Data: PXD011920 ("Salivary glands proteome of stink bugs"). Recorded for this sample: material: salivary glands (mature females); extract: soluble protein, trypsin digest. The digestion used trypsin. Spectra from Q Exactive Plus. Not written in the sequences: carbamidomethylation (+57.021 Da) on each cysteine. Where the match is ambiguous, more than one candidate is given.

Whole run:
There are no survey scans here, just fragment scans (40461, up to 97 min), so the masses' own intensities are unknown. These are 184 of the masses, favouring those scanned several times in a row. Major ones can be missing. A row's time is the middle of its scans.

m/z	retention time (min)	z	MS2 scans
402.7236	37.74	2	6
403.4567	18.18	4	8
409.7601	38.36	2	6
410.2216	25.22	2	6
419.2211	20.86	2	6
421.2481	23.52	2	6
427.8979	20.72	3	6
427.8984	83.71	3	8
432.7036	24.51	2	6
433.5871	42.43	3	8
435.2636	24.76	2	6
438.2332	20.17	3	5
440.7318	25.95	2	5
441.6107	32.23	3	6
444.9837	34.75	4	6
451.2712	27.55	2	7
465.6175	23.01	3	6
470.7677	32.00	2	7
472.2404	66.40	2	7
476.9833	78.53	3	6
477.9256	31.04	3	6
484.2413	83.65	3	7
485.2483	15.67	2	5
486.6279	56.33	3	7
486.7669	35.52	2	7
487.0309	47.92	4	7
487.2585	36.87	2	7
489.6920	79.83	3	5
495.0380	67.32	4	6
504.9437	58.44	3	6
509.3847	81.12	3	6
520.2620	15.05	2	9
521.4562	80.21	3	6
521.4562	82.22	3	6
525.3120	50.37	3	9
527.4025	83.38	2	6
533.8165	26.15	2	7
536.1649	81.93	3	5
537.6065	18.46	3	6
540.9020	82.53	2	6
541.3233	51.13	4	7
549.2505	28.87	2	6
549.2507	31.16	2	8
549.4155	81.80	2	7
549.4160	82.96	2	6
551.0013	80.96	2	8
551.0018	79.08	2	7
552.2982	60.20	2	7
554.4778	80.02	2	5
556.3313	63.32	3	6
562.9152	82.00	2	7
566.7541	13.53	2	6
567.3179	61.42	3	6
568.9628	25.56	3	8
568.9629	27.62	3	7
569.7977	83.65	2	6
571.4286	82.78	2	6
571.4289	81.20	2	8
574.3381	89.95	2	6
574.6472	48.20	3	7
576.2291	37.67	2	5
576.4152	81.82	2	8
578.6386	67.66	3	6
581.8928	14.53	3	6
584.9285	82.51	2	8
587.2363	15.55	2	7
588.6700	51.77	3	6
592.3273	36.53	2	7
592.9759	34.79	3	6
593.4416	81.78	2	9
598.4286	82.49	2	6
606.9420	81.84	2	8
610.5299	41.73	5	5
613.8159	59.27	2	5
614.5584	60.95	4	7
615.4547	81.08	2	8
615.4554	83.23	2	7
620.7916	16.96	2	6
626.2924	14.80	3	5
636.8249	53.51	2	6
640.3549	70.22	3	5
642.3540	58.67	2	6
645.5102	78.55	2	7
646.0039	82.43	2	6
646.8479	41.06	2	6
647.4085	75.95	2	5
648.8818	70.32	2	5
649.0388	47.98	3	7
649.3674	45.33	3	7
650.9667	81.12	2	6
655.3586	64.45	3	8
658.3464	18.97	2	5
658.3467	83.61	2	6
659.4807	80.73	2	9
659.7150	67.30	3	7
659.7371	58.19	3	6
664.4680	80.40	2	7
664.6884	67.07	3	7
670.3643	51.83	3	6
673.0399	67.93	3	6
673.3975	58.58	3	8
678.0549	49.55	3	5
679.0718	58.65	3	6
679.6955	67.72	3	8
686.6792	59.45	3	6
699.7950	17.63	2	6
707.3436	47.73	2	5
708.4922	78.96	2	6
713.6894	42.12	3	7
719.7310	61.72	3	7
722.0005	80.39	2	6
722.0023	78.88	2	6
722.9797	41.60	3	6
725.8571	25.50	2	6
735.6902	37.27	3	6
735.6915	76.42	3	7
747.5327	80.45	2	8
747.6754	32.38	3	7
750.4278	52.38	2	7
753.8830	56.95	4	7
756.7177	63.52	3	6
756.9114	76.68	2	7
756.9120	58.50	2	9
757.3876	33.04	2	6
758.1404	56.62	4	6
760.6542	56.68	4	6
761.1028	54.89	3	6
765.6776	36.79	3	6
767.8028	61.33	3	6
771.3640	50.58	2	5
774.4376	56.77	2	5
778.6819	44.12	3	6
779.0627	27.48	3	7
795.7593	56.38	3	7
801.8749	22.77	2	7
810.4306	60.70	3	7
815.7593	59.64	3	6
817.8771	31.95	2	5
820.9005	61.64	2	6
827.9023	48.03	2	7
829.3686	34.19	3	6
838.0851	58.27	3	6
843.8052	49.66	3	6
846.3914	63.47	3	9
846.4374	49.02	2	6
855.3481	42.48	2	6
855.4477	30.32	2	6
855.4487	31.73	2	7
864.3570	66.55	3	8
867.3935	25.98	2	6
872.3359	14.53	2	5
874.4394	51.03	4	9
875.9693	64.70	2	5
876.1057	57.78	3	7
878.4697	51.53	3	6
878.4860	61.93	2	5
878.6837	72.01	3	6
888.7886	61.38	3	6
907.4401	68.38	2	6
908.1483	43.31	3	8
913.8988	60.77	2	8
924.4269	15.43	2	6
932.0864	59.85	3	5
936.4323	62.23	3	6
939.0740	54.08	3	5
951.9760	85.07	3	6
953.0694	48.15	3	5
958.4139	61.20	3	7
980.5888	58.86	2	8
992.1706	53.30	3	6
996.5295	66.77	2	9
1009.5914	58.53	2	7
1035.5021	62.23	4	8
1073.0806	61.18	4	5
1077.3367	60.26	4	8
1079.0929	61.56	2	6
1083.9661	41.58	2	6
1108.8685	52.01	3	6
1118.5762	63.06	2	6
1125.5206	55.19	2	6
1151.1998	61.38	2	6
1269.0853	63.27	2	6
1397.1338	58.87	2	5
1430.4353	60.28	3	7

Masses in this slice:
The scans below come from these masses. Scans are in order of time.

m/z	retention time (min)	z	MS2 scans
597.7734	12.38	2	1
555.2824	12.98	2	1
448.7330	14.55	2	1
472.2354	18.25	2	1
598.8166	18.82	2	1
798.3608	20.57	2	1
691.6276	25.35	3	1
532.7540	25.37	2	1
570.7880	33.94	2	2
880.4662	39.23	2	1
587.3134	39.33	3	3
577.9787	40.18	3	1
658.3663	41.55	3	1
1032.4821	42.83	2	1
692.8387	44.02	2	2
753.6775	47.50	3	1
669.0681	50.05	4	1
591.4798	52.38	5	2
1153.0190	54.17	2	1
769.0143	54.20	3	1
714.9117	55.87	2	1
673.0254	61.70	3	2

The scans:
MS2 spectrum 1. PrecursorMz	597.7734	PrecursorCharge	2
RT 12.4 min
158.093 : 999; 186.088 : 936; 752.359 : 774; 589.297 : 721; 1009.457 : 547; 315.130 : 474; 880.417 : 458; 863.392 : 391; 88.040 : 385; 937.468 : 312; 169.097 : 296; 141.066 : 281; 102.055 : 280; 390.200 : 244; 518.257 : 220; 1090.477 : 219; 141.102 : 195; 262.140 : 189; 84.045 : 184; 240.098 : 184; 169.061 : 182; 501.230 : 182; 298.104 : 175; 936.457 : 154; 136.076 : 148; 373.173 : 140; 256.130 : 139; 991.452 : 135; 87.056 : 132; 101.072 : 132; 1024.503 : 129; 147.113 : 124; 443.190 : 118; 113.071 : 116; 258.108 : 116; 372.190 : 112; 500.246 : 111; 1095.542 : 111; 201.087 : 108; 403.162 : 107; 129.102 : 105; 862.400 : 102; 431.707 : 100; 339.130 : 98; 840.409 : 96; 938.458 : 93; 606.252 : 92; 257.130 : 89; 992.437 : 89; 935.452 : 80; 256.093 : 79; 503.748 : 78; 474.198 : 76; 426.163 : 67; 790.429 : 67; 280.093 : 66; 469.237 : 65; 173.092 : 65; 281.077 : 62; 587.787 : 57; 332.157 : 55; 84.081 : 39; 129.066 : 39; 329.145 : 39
Leading candidate: NAEQYAQQDK [99%]
Assignments: 147.113 is y1, 262.140 is y2, 390.200 is y3, 518.257 is y4, 589.297 is y5, 752.359 is y6, 880.417 is y7, 1009.457 is y8, 186.088 is b2, 315.130 is b3, 443.190 is b4, 606.252 is b5, 129.102 is y1-H2O, 372.190 is y3-H2O, 373.173 is y3-NH3, 500.246 is y4-H2O, 501.230 is y4-NH3, 862.400 is y7-H2O, 863.392 is y7-NH3, 431.707 is y7-H2O^2+, 991.452 is y8-H2O, 992.437 is y8-NH3, 169.061 is b2-NH3, 298.104 is b3-NH3, 426.163 is b4-NH3, 87.056 is a1, 158.093 is a2, 173.092 is internal AE-CO, 201.087 is internal AE, 240.098 is internal EQ-H2O, 258.108 is internal EQ, 329.145 is internal AEQ, 84.045 is Imm-E-H2O, 84.081 is Imm-K-NH3, 88.040 is Imm-D, 101.072 is Imm-Q, 102.055 is Imm-E, 136.076 is Imm-Y

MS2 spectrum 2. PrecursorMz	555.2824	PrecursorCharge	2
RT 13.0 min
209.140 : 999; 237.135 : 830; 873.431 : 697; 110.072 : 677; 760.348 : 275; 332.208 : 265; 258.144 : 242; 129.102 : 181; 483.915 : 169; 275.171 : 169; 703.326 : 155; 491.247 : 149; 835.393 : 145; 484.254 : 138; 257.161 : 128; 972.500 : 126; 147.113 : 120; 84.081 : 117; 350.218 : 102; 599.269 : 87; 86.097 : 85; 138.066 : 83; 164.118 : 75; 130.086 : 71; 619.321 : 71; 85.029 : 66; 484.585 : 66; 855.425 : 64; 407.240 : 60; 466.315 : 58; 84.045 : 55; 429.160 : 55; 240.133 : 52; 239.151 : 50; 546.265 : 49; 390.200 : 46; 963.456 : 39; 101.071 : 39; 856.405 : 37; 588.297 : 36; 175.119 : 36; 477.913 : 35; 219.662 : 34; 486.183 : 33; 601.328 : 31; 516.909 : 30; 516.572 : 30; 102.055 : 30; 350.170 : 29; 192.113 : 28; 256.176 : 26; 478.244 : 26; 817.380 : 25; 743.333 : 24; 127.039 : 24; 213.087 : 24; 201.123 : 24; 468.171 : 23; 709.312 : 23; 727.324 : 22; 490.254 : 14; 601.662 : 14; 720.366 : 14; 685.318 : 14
Leading candidate: HVLGPDTDQK [99%]
Assignments: 147.113 is y1, 275.171 is y2, 390.200 is y3, 491.247 is y4, 703.326 is y6, 760.348 is y7, 873.431 is y8, 972.500 is y9, 237.135 is b2, 350.218 is b3, 407.240 is b4, 619.321 is b6, 720.366 is b7, 835.393 is b8, 963.456 is b9, 129.102 is y1-H2O, 130.086 is y1-NH3, 257.161 is y2-H2O, 258.144 is y2-NH3, 685.318 is y6-H2O, 855.425 is y8-H2O, 856.405 is y8-NH3, 478.244 is y9-NH3^2+, 332.208 is b3-H2O, 817.380 is b8-H2O, 209.140 is a2, 213.087 is internal PD, 429.160 is internal PDTD, 84.045 is Imm-Q-NH3, 84.081 is Imm-K-NH3, 86.097 is Imm-L/I, 101.071 is Imm-Q, 110.072 is Imm-H

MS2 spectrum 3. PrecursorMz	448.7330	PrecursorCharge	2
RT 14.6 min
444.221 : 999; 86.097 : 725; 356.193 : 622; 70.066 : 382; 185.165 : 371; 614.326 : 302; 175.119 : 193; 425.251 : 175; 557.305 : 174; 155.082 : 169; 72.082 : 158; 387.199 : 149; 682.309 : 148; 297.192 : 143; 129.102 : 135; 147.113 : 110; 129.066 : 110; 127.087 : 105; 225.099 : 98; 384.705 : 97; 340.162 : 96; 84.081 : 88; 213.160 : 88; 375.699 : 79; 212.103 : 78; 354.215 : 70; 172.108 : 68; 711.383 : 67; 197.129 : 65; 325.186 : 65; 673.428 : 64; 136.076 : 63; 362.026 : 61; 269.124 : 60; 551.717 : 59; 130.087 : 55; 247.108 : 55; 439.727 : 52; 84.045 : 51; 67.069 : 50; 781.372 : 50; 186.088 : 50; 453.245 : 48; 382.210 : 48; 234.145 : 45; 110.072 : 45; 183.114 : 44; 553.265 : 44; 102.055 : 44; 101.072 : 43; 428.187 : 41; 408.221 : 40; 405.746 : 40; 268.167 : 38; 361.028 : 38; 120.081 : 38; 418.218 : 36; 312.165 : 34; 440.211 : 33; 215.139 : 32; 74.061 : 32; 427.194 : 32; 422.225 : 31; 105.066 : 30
Leading candidate: AGGPGIGPDR [99%]
Assignments: 175.119 is y1, 387.199 is y3, 444.221 is y4, 557.305 is y5, 614.326 is y6, 711.383 is y7, 356.193 is y7^2+, 384.705 is y8^2+, 129.066 is b2, 186.088 is b3, 340.162 is b5, 453.245 is b6, 427.194 is y4-NH3, 375.699 is y8-H2O^2+, 101.072 is a2, 312.165 is a5, 425.251 is a6, 439.727 is precursor-H2O^2+, 127.087 is internal GP-CO, 155.082 is internal GP, 212.103 is internal GGP, 268.167 is internal PGI, 269.124 is internal GGPG, 325.186 is internal GPGI, 70.066 is Imm-P, 86.097 is Imm-L/I

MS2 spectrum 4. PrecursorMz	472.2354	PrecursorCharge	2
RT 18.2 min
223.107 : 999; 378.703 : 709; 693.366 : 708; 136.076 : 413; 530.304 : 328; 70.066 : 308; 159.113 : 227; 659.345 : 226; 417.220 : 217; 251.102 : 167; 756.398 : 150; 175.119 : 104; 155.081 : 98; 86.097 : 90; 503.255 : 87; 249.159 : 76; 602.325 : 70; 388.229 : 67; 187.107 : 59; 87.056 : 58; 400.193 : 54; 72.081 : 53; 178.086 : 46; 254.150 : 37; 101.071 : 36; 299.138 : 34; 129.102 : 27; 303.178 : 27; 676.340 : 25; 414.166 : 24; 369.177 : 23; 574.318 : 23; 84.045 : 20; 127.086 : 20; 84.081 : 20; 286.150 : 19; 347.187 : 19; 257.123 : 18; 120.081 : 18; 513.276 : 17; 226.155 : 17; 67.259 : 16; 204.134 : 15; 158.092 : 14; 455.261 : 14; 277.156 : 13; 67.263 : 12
Leading candidate: SYYLNQR [98%]
Assignments: 175.119 is y1, 303.178 is y2, 417.220 is y3, 530.304 is y4, 693.366 is y5, 347.187 is y5^2+, 251.102 is b2, 414.166 is b3, 158.092 is y1-NH3, 286.150 is y2-NH3, 400.193 is y3-NH3, 513.276 is y4-NH3, 676.340 is y5-NH3, 223.107 is a2, 249.159 is internal YL-CO, 277.156 is internal YL, 84.045 is Imm-Q-NH3, 86.097 is Imm-L/I, 87.056 is Imm-N, 101.071 is Imm-Q, 136.076 is Imm-Y

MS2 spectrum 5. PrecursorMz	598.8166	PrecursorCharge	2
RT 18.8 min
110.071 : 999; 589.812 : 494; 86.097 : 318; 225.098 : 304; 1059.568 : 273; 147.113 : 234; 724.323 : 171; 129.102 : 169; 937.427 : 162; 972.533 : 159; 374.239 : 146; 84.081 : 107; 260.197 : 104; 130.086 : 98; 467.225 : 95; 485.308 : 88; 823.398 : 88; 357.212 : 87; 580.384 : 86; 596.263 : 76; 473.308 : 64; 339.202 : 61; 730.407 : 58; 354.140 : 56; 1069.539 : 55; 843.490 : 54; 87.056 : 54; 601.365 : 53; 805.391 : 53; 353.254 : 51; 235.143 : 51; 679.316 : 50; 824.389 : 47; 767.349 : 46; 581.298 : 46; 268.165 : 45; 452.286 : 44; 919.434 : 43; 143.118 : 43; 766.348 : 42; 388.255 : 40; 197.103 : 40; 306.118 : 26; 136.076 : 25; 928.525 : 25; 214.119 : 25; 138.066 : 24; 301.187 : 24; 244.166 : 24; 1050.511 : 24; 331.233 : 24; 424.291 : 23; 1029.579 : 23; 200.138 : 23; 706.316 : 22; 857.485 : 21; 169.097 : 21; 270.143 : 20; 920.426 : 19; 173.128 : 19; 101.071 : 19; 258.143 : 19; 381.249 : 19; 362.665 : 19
Leading candidate: HSEIEQVNLK [99%]
Assignments: 147.113 is y1, 260.197 is y2, 374.239 is y3, 473.308 is y4, 601.365 is y5, 301.187 is y5^2+, 730.407 is y6, 843.490 is y7, 972.533 is y8, 1059.568 is y9, 225.098 is b2, 354.140 is b3, 467.225 is b4, 596.263 is b5, 724.323 is b6, 362.665 is b6^2+, 823.398 is b7, 937.427 is b8, 1050.511 is b9, 129.102 is y1-H2O, 130.086 is y1-NH3, 357.212 is y3-NH3, 706.316 is b6-H2O, 805.391 is b7-H2O, 919.434 is b8-H2O, 197.103 is a2, 589.812 is precursor-H2O^2+, 214.119 is internal VN, 84.081 is Imm-K-NH3, 86.097 is Imm-L/I, 87.056 is Imm-N, 101.071 is Imm-Q, 110.071 is Imm-H

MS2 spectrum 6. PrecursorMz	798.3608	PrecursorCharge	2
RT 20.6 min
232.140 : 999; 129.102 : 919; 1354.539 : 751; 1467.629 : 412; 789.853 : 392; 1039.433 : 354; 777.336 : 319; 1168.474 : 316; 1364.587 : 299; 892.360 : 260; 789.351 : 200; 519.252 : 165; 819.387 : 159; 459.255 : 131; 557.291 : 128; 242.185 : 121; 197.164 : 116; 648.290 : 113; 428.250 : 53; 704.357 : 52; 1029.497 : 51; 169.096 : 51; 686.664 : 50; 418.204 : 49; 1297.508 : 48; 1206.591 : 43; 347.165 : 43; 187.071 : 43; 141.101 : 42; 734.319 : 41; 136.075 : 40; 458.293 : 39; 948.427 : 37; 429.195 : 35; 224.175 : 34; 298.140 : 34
Leading candidate: KLGEEFDEETADGR [99%]
Assignments: 232.140 is y2, 347.165 is y3, 418.204 is y4, 519.252 is y5, 648.290 is y6, 777.336 is y7, 892.360 is y8, 1039.433 is y9, 1168.474 is y10, 1297.508 is y11, 1354.539 is y12, 1467.629 is y13, 734.319 is y13^2+, 242.185 is b2, 428.250 is b4, 557.291 is b5, 704.357 is b6, 819.387 is b7, 948.427 is b8, 1364.587 is b12, 224.175 is b2-H2O, 789.351 is precursor-H2O^2+, 789.853 is precursor-NH3^2+, 187.071 is internal GE, 429.195 is internal LGEE

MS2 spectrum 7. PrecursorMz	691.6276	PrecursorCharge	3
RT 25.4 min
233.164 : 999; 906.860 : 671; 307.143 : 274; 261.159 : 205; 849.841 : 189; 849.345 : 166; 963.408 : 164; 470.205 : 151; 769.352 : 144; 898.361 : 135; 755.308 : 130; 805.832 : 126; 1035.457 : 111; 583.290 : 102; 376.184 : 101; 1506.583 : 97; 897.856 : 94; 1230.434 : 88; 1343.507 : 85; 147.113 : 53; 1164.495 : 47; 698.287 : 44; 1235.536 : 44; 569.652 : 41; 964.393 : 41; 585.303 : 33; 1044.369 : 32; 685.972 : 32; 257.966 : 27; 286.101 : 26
Leading candidate: FLDSTNCAEHEGELYCK [99%]
Assignments: 147.113 is y1, 307.143 is y2, 470.205 is y3, 583.290 is y4, 769.352 is y6, 1035.457 is y8, 1164.495 is y9, 1235.536 is y10, 698.287 is y11^2+, 755.308 is y12^2+, 805.832 is y13^2+, 849.345 is y14^2+, 906.860 is y15^2+, 963.408 is y16^2+, 261.159 is b2, 376.184 is b3, 897.856 is y15-H2O^2+, 233.164 is a2, 849.841 is y14^2+ isotope, 898.361 is y15-H2O^2+ isotope

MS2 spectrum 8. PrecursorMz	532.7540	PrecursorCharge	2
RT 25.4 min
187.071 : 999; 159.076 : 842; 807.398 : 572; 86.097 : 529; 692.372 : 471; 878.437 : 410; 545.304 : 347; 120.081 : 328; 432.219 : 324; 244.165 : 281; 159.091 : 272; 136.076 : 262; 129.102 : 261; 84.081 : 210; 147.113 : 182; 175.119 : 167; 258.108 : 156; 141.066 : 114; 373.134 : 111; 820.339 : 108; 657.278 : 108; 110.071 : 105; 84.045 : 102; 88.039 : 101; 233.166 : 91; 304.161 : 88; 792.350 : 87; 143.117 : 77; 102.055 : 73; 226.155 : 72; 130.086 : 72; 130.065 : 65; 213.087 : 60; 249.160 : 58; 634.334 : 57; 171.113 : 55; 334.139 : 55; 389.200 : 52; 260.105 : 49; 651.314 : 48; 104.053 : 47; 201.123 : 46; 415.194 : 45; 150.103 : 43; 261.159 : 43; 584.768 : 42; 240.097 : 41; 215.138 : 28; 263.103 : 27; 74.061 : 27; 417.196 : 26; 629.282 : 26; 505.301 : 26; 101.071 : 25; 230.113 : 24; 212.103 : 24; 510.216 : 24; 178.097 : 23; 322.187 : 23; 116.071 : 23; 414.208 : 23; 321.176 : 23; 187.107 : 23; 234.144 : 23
Leading candidate: DAADFIQER [99%]
Assignments: 175.119 is y1, 304.161 is y2, 432.219 is y3, 545.304 is y4, 692.372 is y5, 807.398 is y6, 878.437 is y7, 187.071 is b2, 258.108 is b3, 373.134 is b4, 414.208 is y3-H2O, 415.194 is y3-NH3, 240.097 is b3-H2O, 88.039 is a1, 159.076 is a2, 230.113 is a3, 233.166 is internal FI-CO, 261.159 is internal FI, 263.103 is internal DF, 334.139 is internal ADF, 84.045 is Imm-E-H2O, 86.097 is Imm-L/I, 101.071 is Imm-Q, 102.055 is Imm-E, 120.081 is Imm-F

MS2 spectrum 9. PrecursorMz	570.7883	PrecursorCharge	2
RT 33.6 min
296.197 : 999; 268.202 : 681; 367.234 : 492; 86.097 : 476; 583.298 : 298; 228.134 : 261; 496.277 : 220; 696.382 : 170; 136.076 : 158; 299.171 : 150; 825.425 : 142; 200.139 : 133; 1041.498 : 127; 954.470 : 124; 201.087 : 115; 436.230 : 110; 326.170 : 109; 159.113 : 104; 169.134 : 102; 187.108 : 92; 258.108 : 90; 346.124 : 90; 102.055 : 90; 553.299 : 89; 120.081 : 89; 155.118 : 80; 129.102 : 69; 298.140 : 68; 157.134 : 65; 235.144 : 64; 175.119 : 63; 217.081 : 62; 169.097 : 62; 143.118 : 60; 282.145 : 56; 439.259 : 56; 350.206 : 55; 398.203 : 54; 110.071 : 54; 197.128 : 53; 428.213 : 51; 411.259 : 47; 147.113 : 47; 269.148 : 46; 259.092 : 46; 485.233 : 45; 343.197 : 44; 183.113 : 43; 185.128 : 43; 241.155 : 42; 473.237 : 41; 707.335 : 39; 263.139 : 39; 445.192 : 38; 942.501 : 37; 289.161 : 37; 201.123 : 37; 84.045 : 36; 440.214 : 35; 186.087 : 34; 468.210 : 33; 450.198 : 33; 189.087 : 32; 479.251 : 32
Leading candidate: VSEEIFFNR [99%]
Assignments: 175.119 is y1, 289.161 is y2, 436.230 is y3, 583.298 is y4, 696.382 is y5, 825.425 is y6, 954.470 is y7, 1041.498 is y8, 187.108 is b2, 445.192 is b4, 169.097 is b2-H2O, 298.140 is b3-H2O, 159.113 is a2, 346.124 is internal SEE, 84.045 is Imm-E-H2O, 86.097 is Imm-L/I, 102.055 is Imm-E, 120.081 is Imm-F

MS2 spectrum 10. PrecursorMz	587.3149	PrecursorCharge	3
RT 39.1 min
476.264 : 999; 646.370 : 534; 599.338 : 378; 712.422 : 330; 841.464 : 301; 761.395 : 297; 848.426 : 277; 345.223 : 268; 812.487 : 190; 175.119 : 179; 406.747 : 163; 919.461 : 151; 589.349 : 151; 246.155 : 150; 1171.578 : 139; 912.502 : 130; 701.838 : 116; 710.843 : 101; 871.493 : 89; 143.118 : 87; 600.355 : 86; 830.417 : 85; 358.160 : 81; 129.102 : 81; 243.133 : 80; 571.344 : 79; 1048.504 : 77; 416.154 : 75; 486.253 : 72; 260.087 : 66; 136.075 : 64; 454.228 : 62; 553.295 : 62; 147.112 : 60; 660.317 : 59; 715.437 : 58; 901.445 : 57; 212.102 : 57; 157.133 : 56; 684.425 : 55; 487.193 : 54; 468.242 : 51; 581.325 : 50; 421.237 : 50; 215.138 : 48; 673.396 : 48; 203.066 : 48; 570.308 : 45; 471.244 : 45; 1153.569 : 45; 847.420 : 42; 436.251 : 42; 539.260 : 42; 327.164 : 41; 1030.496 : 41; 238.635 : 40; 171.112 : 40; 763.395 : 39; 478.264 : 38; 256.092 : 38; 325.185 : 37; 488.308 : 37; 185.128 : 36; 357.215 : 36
Leading candidate: KLDEIIEASDGIMVAR [99%]
Assignments: 175.119 is y1, 246.155 is y2, 345.223 is y3, 476.264 is y4, 238.635 is y4^2+, 589.349 is y5, 646.370 is y6, 761.395 is y7, 848.426 is y8, 919.461 is y9, 1048.504 is y10, 357.215 is b3, 486.253 is b4, 599.338 is b5, 712.422 is b6, 841.464 is b7, 421.237 is b7^2+, 912.502 is b8, 1171.578 is b11, 830.417 is y8-H2O, 901.445 is y9-H2O, 1030.496 is y10-H2O, 468.242 is b4-H2O, 581.325 is b5-H2O, 1153.569 is b11-H2O, 571.344 is a5, 684.425 is a6, 143.118 is internal GI-CO, 171.112 is internal GI, 203.066 is internal SD, 215.138 is internal EI-CO, 243.133 is internal EI, 260.087 is internal SDG, 358.160 is internal LDE, 471.244 is internal LDEI

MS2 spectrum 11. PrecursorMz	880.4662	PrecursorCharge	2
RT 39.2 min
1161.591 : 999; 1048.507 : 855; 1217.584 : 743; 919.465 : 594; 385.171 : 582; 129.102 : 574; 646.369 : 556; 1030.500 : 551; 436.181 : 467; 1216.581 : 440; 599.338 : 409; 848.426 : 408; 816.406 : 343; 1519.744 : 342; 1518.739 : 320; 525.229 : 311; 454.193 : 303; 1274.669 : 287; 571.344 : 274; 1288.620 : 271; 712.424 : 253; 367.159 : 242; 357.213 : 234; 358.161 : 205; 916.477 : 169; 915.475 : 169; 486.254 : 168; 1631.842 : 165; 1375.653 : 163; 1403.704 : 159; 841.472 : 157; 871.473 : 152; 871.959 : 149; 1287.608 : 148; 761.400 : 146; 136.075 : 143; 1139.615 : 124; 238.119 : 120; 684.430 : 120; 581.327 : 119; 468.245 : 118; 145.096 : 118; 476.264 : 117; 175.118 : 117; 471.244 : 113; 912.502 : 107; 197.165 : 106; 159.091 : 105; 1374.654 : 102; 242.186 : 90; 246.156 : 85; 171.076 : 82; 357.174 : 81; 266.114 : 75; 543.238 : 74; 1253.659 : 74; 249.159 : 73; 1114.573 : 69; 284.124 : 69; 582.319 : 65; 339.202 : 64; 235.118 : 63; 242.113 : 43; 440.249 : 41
The same neutral mass as scan 10, in a different charge state and at about the same time. Recurring here: scan 10's y1, y2, y4, y6, y7, y8, y9 and y10.
Leading candidate: KLDEIIEASDGIMVAR [99%]
Assignments: 175.118 is y1, 246.156 is y2, 476.264 is y4, 646.369 is y6, 761.400 is y7, 848.426 is y8, 919.465 is y9, 1048.507 is y10, 1161.591 is y11, 1274.669 is y12, 1403.704 is y13, 1518.739 is y14, 1631.842 is y15, 242.186 is b2, 357.213 is b3, 486.254 is b4, 599.338 is b5, 712.424 is b6, 841.472 is b7, 912.502 is b8, 1030.500 is y10-H2O, 339.202 is b3-H2O, 468.245 is b4-H2O, 581.327 is b5-H2O, 571.344 is a5, 684.430 is a6, 871.959 is precursor-NH3^2+, 358.161 is internal LDE, 471.244 is internal LDEI, 1519.744 is y14 isotope

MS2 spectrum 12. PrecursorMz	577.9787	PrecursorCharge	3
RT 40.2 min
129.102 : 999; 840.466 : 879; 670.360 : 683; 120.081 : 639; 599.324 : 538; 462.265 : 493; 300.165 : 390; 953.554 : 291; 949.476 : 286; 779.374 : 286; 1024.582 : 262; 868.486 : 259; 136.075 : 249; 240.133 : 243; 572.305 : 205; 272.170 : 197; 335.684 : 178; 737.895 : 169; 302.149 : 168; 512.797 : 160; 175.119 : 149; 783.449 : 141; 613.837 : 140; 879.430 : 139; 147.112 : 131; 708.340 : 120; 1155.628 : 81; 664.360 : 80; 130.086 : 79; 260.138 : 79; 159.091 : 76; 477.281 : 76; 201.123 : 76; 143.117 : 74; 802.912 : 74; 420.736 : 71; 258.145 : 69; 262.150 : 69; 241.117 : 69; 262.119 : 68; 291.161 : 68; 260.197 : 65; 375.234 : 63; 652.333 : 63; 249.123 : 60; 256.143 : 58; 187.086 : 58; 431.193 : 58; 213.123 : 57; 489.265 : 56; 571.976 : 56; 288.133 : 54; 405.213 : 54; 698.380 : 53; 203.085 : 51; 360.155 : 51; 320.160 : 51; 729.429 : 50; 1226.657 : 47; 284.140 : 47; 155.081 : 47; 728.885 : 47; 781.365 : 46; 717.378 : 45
Leading candidate: KEFTAMALGLAHSLSR [99%]
Assignments: 175.119 is y1, 262.150 is y2, 375.234 is y3, 462.265 is y4, 599.324 is y5, 300.165 is y5^2+, 670.360 is y6, 335.684 is y6^2+, 783.449 is y7, 840.466 is y8, 420.736 is y8^2+, 953.554 is y9, 477.281 is y9^2+, 1024.582 is y10, 512.797 is y10^2+, 1155.628 is y11, 1226.657 is y12, 613.837 is y12^2+, 664.360 is y13^2+, 737.895 is y14^2+, 258.145 is b2, 405.213 is b3, 708.340 is b6, 779.374 is b7, 949.476 is b9, 291.161 is y5-H2O^2+, 728.885 is y14-H2O^2+, 240.133 is b2-H2O, 241.117 is b2-NH3, 571.976 is precursor-H2O^3+, 572.305 is precursor-NH3^3+, 201.123 is internal SL, 203.085 is internal AM, 249.123 is internal FT, 302.149 is internal FTA-H2O, 320.160 is internal FTA, 120.081 is Imm-F

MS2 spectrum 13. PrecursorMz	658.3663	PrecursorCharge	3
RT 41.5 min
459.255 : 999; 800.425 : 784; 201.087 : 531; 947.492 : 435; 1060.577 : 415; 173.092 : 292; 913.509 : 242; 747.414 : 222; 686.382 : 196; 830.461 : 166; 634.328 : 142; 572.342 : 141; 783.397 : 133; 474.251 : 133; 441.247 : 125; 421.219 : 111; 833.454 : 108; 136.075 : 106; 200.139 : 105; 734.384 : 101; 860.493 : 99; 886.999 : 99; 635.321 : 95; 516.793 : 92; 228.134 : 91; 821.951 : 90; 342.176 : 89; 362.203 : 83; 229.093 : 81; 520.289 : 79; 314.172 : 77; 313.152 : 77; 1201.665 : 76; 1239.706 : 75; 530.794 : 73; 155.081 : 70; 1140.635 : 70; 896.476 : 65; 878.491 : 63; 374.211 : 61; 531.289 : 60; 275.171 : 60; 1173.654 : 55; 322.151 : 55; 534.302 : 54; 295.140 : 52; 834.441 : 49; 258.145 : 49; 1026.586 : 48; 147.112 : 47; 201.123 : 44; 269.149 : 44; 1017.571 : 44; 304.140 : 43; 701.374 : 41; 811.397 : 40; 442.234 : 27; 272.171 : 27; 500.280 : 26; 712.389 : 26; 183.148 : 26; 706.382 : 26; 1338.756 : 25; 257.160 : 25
Leading candidate: AELPSHVVNLLNNLPSQK [99%]
Assignments: 147.112 is y1, 275.171 is y2, 362.203 is y3, 459.255 is y4, 572.342 is y5, 686.382 is y6, 800.425 is y7, 913.509 is y8, 1026.586 is y9, 1140.635 is y10, 1239.706 is y11, 1338.756 is y12, 830.461 is y15^2+, 886.999 is y16^2+, 201.087 is b2, 314.172 is b3, 635.321 is b6, 734.384 is b7, 833.454 is b8, 947.492 is b9, 474.251 is b9^2+, 1060.577 is b10, 530.794 is b10^2+, 1173.654 is b11, 701.374 is b13^2+, 257.160 is y2-H2O, 258.145 is y2-NH3, 441.247 is y4-H2O, 442.234 is y4-NH3, 783.397 is y7-NH3, 896.476 is y8-NH3, 821.951 is y15-NH3^2+, 878.491 is y16-NH3^2+, 173.092 is a2, 200.139 is internal NL-CO, 228.134 is internal NL, 229.093 is internal NN, 295.140 is internal PSQ-H2O, 304.140 is internal PSH-H2O, 313.152 is internal PSQ, 322.151 is internal PSH, 342.176 is internal LNN, 421.219 is internal PSHV, 520.289 is internal PSHVV, 634.328 is internal PSHVVN

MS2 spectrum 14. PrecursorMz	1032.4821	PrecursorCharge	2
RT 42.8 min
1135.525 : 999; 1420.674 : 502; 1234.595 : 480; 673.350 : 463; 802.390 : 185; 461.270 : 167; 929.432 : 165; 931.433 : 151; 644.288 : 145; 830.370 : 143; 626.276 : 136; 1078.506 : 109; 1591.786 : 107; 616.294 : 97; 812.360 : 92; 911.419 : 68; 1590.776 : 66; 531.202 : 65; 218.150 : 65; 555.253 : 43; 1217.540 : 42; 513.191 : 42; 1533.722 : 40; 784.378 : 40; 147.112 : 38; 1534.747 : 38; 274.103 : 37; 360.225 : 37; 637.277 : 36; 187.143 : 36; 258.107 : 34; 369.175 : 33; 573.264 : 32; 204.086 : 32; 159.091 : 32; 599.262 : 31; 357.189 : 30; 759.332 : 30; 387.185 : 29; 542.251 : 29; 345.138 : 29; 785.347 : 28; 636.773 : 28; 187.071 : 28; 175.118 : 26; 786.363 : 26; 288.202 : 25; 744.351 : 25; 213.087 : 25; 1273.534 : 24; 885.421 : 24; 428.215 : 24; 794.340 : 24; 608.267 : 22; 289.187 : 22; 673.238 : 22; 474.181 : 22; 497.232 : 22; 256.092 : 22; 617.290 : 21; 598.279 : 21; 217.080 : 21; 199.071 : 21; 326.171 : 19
Leading candidate: AGESEGLWVGFEEPDTAAAK [99%]
Assignments: 147.112 is y1, 218.150 is y2, 289.187 is y3, 360.225 is y4, 461.270 is y5, 673.350 is y7, 802.390 is y8, 931.433 is y9, 1078.506 is y10, 1135.525 is y11, 1234.595 is y12, 1420.674 is y13, 1590.776 is y15, 258.107 is b3, 345.138 is b4, 474.181 is b5, 531.202 is b6, 644.288 is b7, 830.370 is b8, 929.432 is b9, 784.378 is y8-H2O, 513.191 is b6-H2O, 626.276 is b7-H2O, 812.360 is b8-H2O, 911.419 is b9-H2O, 616.294 is a7, 187.071 is internal GE, 199.071 is internal ES-H2O, 213.087 is internal PD, 217.080 is internal ES, 256.092 is internal GES-H2O, 274.103 is internal GES, 357.189 is internal GLW, 387.185 is internal SEGL, 159.091 is Imm-W, 1591.786 is y15 isotope

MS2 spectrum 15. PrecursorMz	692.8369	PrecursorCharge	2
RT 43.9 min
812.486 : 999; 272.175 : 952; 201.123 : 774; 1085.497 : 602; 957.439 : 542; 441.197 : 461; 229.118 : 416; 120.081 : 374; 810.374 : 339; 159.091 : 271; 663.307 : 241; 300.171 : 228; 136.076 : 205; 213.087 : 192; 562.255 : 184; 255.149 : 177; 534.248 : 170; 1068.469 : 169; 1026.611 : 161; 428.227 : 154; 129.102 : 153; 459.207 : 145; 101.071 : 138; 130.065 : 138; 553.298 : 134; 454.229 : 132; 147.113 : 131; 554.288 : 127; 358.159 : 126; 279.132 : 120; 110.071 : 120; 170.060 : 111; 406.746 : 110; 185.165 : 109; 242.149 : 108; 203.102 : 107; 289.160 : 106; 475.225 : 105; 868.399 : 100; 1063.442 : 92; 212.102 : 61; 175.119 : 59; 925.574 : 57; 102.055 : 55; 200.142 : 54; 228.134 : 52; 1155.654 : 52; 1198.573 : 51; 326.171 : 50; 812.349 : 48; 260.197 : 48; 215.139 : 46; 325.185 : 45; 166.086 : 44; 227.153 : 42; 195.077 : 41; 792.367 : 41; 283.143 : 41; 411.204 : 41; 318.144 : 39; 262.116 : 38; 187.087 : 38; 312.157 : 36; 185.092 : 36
Leading candidate: WIQFFTSGENR [99%]
Assignments: 175.119 is y1, 289.160 is y2, 475.225 is y4, 562.255 is y5, 663.307 is y6, 810.374 is y7, 957.439 is y8, 1085.497 is y9, 1198.573 is y10, 300.171 is b2, 428.227 is b3, 792.367 is y7-H2O, 1068.469 is y9-NH3, 534.248 is y9-H2O^2+, 411.204 is b3-NH3, 272.175 is a2, 242.149 is internal IQ, 101.071 is Imm-Q, 102.055 is Imm-E, 120.081 is Imm-F, 159.091 is Imm-W

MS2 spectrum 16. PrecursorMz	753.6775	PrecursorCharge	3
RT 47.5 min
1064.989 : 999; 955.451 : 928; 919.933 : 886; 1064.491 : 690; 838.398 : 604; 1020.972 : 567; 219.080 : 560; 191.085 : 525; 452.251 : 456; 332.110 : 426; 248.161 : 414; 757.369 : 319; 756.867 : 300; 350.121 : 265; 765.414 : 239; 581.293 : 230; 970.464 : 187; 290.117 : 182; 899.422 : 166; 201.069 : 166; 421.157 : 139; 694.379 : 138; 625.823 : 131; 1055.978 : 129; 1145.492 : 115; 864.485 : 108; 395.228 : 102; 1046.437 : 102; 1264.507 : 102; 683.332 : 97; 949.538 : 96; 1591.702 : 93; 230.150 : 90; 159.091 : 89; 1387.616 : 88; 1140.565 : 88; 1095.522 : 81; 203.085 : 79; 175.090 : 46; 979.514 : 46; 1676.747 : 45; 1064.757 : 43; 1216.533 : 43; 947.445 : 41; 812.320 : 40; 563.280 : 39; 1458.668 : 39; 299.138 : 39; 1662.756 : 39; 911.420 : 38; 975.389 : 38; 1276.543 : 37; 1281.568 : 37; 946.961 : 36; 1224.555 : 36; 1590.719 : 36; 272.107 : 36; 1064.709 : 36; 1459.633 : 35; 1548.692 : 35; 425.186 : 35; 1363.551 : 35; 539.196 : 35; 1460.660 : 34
Leading candidate: MSMAYYFDRDDVALEGFTK [99%]
Assignments: 248.161 is y2, 395.228 is y3, 452.251 is y4, 581.293 is y5, 694.379 is y6, 765.414 is y7, 864.485 is y8, 979.514 is y9, 625.823 is y11^2+, 683.332 is y12^2+, 756.867 is y13^2+, 838.398 is y14^2+, 919.933 is y15^2+, 955.451 is y16^2+, 1020.972 is y17^2+, 1064.491 is y18^2+, 219.080 is b2, 350.121 is b3, 421.157 is b4, 230.150 is y2-H2O, 563.280 is y5-H2O, 911.420 is y15-NH3^2+, 1055.978 is y18-NH3^2+, 201.069 is b2-H2O, 332.110 is b3-H2O, 191.085 is a2, 175.090 is internal MA-CO, 203.085 is internal MA, 272.107 is internal SMA-H2O, 290.117 is internal SMA, 757.369 is y13^2+ isotope, 1064.989 is y18^2+ isotope

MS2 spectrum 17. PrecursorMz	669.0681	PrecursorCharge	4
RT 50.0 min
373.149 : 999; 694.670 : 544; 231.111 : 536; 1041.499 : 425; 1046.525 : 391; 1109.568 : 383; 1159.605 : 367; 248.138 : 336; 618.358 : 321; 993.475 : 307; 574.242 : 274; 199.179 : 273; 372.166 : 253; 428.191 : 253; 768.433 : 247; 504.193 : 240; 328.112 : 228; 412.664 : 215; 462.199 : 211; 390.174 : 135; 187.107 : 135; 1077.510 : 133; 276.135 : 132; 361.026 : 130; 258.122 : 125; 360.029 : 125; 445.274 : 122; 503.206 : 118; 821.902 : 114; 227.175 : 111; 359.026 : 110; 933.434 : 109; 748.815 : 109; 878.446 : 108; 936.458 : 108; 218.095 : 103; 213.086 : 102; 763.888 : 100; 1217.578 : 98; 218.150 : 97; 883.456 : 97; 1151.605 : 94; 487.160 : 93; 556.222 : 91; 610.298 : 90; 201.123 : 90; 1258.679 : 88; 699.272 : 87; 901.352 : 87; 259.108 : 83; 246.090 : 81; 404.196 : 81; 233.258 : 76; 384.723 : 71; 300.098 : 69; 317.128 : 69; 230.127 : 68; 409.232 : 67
Leading candidate: QFNMAPDDLDMHVIYDVSHNIAK [99%]
Assignments: 218.150 is y2, 445.274 is y4, 768.433 is y7, 384.723 is y7^2+, 883.456 is y8, 1046.525 is y9, 1159.605 is y10, 1258.679 is y11, 763.888 is y13^2+, 1041.499 is y18^2+, 694.670 is y18^3+, 276.135 is b2, 390.174 is b3, 201.123 is y2-NH3, 258.122 is b2-H2O, 259.108 is b2-NH3, 372.166 is b3-H2O, 373.149 is b3-NH3, 503.206 is b4-H2O, 504.193 is b4-NH3, 574.242 is b5-H2O, 901.352 is b8-H2O, 699.272 is b12-H2O^2+, 748.815 is b13-H2O^2+, 248.138 is a2, 187.107 is internal VS, 213.086 is internal PD, 218.095 is internal NM-CO, 246.090 is internal NM, 317.128 is internal NMA, 328.112 is internal PDD, 556.222 is internal PDDLD

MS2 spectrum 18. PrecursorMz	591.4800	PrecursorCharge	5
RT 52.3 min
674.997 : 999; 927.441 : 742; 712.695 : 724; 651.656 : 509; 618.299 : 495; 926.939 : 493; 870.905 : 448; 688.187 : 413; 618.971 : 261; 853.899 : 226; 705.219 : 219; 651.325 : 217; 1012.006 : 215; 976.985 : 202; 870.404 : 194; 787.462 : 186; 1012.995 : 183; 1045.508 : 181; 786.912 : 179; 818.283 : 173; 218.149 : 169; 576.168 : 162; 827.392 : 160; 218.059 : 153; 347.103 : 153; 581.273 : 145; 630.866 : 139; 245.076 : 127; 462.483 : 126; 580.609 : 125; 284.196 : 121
Leading candidate: GCENDEILAVLSHEFGHWQYNHVAK [90%]
Assignments: 218.149 is y2, 1045.508 is y8, 870.404 is y14^2+, 580.609 is y14^3+, 926.939 is y15^2+, 618.299 is y15^3+, 651.325 is y16^3+, 1012.006 is y17^2+, 674.997 is y17^3+, 712.695 is y18^3+, 218.059 is b2, 347.103 is b3, 576.168 is b5, 705.219 is b6, 818.283 is b7, 688.187 is b6-NH3, 245.076 is internal DE, 284.196 is internal LAV, 927.441 is y15^2+ isotope

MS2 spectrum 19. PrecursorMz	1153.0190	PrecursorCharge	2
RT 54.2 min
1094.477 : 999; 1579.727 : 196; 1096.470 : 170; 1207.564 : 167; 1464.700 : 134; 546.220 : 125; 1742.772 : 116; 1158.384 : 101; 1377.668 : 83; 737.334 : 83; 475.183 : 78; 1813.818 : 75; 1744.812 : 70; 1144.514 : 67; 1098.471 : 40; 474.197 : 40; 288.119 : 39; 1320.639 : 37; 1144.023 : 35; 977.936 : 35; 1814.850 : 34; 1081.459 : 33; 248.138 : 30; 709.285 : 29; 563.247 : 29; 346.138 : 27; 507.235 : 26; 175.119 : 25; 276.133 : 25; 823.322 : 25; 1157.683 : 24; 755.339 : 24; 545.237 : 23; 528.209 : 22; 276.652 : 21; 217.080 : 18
Leading candidate: QFSEAYDSGLIPMEMVNSMR [99%]
Assignments: 175.119 is y1, 507.235 is y4, 737.334 is y6, 1094.477 is y9, 1207.564 is y10, 1320.639 is y11, 1377.668 is y12, 1464.700 is y13, 1579.727 is y14, 1742.772 is y15, 1813.818 is y16, 276.133 is b2, 563.247 is b5, 1098.471 is b10, 346.138 is b3-NH3, 474.197 is b4-H2O, 475.183 is b4-NH3, 545.237 is b5-H2O, 546.220 is b5-NH3, 709.285 is b6-NH3, 823.322 is b7-H2O, 1081.459 is b10-NH3, 248.138 is a2, 1144.023 is precursor-H2O^2+, 1144.514 is precursor-NH3^2+, 217.080 is internal SE, 288.119 is internal SEA

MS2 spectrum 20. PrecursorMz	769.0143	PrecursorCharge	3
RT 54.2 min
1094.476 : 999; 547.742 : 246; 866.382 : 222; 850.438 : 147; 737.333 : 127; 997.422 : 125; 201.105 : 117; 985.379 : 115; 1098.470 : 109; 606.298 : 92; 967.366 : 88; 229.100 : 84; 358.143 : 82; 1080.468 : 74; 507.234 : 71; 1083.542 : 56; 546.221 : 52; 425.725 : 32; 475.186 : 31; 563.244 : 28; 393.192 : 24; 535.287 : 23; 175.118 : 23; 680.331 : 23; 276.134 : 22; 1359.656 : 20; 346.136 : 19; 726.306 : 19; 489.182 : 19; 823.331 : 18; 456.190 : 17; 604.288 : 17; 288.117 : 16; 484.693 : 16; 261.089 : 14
The same neutral mass as scan 19, in a different charge state and at about the same time. The peaks in common include that scan's b2, b5, b10, y1, y4, y6 and y9.
Leading candidate: QFSEAYDSGLIPMEMVNSMR [99%]
Assignments: 175.118 is y1, 393.192 is y3, 507.234 is y4, 606.298 is y5, 737.333 is y6, 866.382 is y7, 997.422 is y8, 1094.476 is y9, 547.742 is y9^2+, 604.288 is y10^2+, 276.134 is b2, 563.244 is b5, 726.306 is b6, 985.379 is b9, 1098.470 is b10, 1359.656 is y12-H2O, 680.331 is y12-H2O^2+, 346.136 is b3-NH3, 475.186 is b4-NH3, 546.221 is b5-NH3, 823.331 is b7-H2O, 967.366 is b9-H2O, 1080.468 is b10-H2O, 201.105 is internal PM-CO, 229.100 is internal PM, 261.089 is internal ME, 288.117 is internal SEA, 358.143 is internal PME, 489.182 is internal PMEM

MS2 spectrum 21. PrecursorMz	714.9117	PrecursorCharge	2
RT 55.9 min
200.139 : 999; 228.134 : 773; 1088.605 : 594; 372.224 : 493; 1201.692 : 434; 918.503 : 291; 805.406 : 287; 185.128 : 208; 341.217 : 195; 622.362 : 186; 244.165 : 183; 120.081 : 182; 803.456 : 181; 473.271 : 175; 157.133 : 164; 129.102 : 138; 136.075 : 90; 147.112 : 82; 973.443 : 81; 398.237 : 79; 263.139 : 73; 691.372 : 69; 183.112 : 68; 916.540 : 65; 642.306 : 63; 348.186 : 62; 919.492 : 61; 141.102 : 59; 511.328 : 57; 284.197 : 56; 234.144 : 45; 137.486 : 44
Leading candidate: NIIGLLNAFTPQK [99%]
Assignments: 147.112 is y1, 372.224 is y3, 473.271 is y4, 691.372 is y6, 918.503 is y8, 1088.605 is y10, 1201.692 is y11, 228.134 is b2, 341.217 is b3, 398.237 is b4, 511.328 is b5, 129.102 is y1-H2O, 200.139 is a2, 284.197 is internal IIG, 120.081 is Imm-F

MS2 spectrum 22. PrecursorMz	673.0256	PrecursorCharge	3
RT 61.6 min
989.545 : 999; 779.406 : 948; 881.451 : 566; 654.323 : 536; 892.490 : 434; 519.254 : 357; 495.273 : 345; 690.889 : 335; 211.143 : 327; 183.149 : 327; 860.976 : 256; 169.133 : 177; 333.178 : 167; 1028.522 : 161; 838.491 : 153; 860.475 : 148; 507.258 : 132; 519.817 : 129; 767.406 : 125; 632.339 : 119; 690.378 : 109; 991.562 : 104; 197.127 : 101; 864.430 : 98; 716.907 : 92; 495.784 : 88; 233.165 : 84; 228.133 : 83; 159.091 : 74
Leading candidate: KYSQFINFPIFLWADK [99%]
Assignments: 333.178 is y3, 519.254 is y4, 632.339 is y5, 779.406 is y6, 892.490 is y7, 989.545 is y8, 495.273 is y8^2+, 507.258 is b4, 654.323 is b5, 767.406 is b6, 881.451 is b7, 1028.522 is b8, 864.430 is b7-NH3, 183.149 is internal PI-CO, 211.143 is internal PI, 228.133 is internal IN, 159.091 is Imm-W

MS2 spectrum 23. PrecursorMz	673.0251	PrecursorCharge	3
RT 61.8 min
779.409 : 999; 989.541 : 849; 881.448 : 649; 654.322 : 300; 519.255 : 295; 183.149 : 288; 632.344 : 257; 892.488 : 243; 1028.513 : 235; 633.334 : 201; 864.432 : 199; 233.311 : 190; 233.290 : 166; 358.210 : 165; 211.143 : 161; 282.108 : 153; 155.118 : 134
The same precursor as scan 22 and at about the same time. Recurring here: scan 22's b5, b7, b8, y4, y5, y6, y7 and y8.
Leading candidate: KYSQFINFPIFLWADK [90%]
Assignments: 519.255 is y4, 632.344 is y5, 779.409 is y6, 892.488 is y7, 989.541 is y8, 654.322 is b5, 881.448 is b7, 1028.513 is b8, 183.149 is internal PI-CO, 211.143 is internal PI, 358.210 is internal FPI

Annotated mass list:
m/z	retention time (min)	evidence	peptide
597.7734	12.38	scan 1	NAEQYAQQDK
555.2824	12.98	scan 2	HVLGPDTDQK
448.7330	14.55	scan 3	AGGPGIGPDR
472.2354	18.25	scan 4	SYYLNQR
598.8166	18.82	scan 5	HSEIEQVNLK
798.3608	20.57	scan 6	KLGEEFDEETADGR
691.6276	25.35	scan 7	FLDSTNCAEHEGELYCK
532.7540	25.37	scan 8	DAADFIQER
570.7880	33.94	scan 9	VSEEIFFNR
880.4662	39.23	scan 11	KLDEIIEASDGIMVAR
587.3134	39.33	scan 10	KLDEIIEASDGIMVAR
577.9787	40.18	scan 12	KEFTAMALGLAHSLSR
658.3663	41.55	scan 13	AELPSHVVNLLNNLPSQK
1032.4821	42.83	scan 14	AGESEGLWVGFEEPDTAAAK
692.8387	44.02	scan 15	WIQFFTSGENR
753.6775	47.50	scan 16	MSMAYYFDRDDVALEGFTK
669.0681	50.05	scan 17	QFNMAPDDLDMHVIYDVSHNIAK
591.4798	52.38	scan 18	GCENDEILAVLSHEFGHWQYNHVAK
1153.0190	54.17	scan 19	QFSEAYDSGLIPMEMVNSMR
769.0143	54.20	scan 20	QFSEAYDSGLIPMEMVNSMR
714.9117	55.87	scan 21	NIIGLLNAFTPQK
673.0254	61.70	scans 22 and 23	KYSQFINFPIFLWADK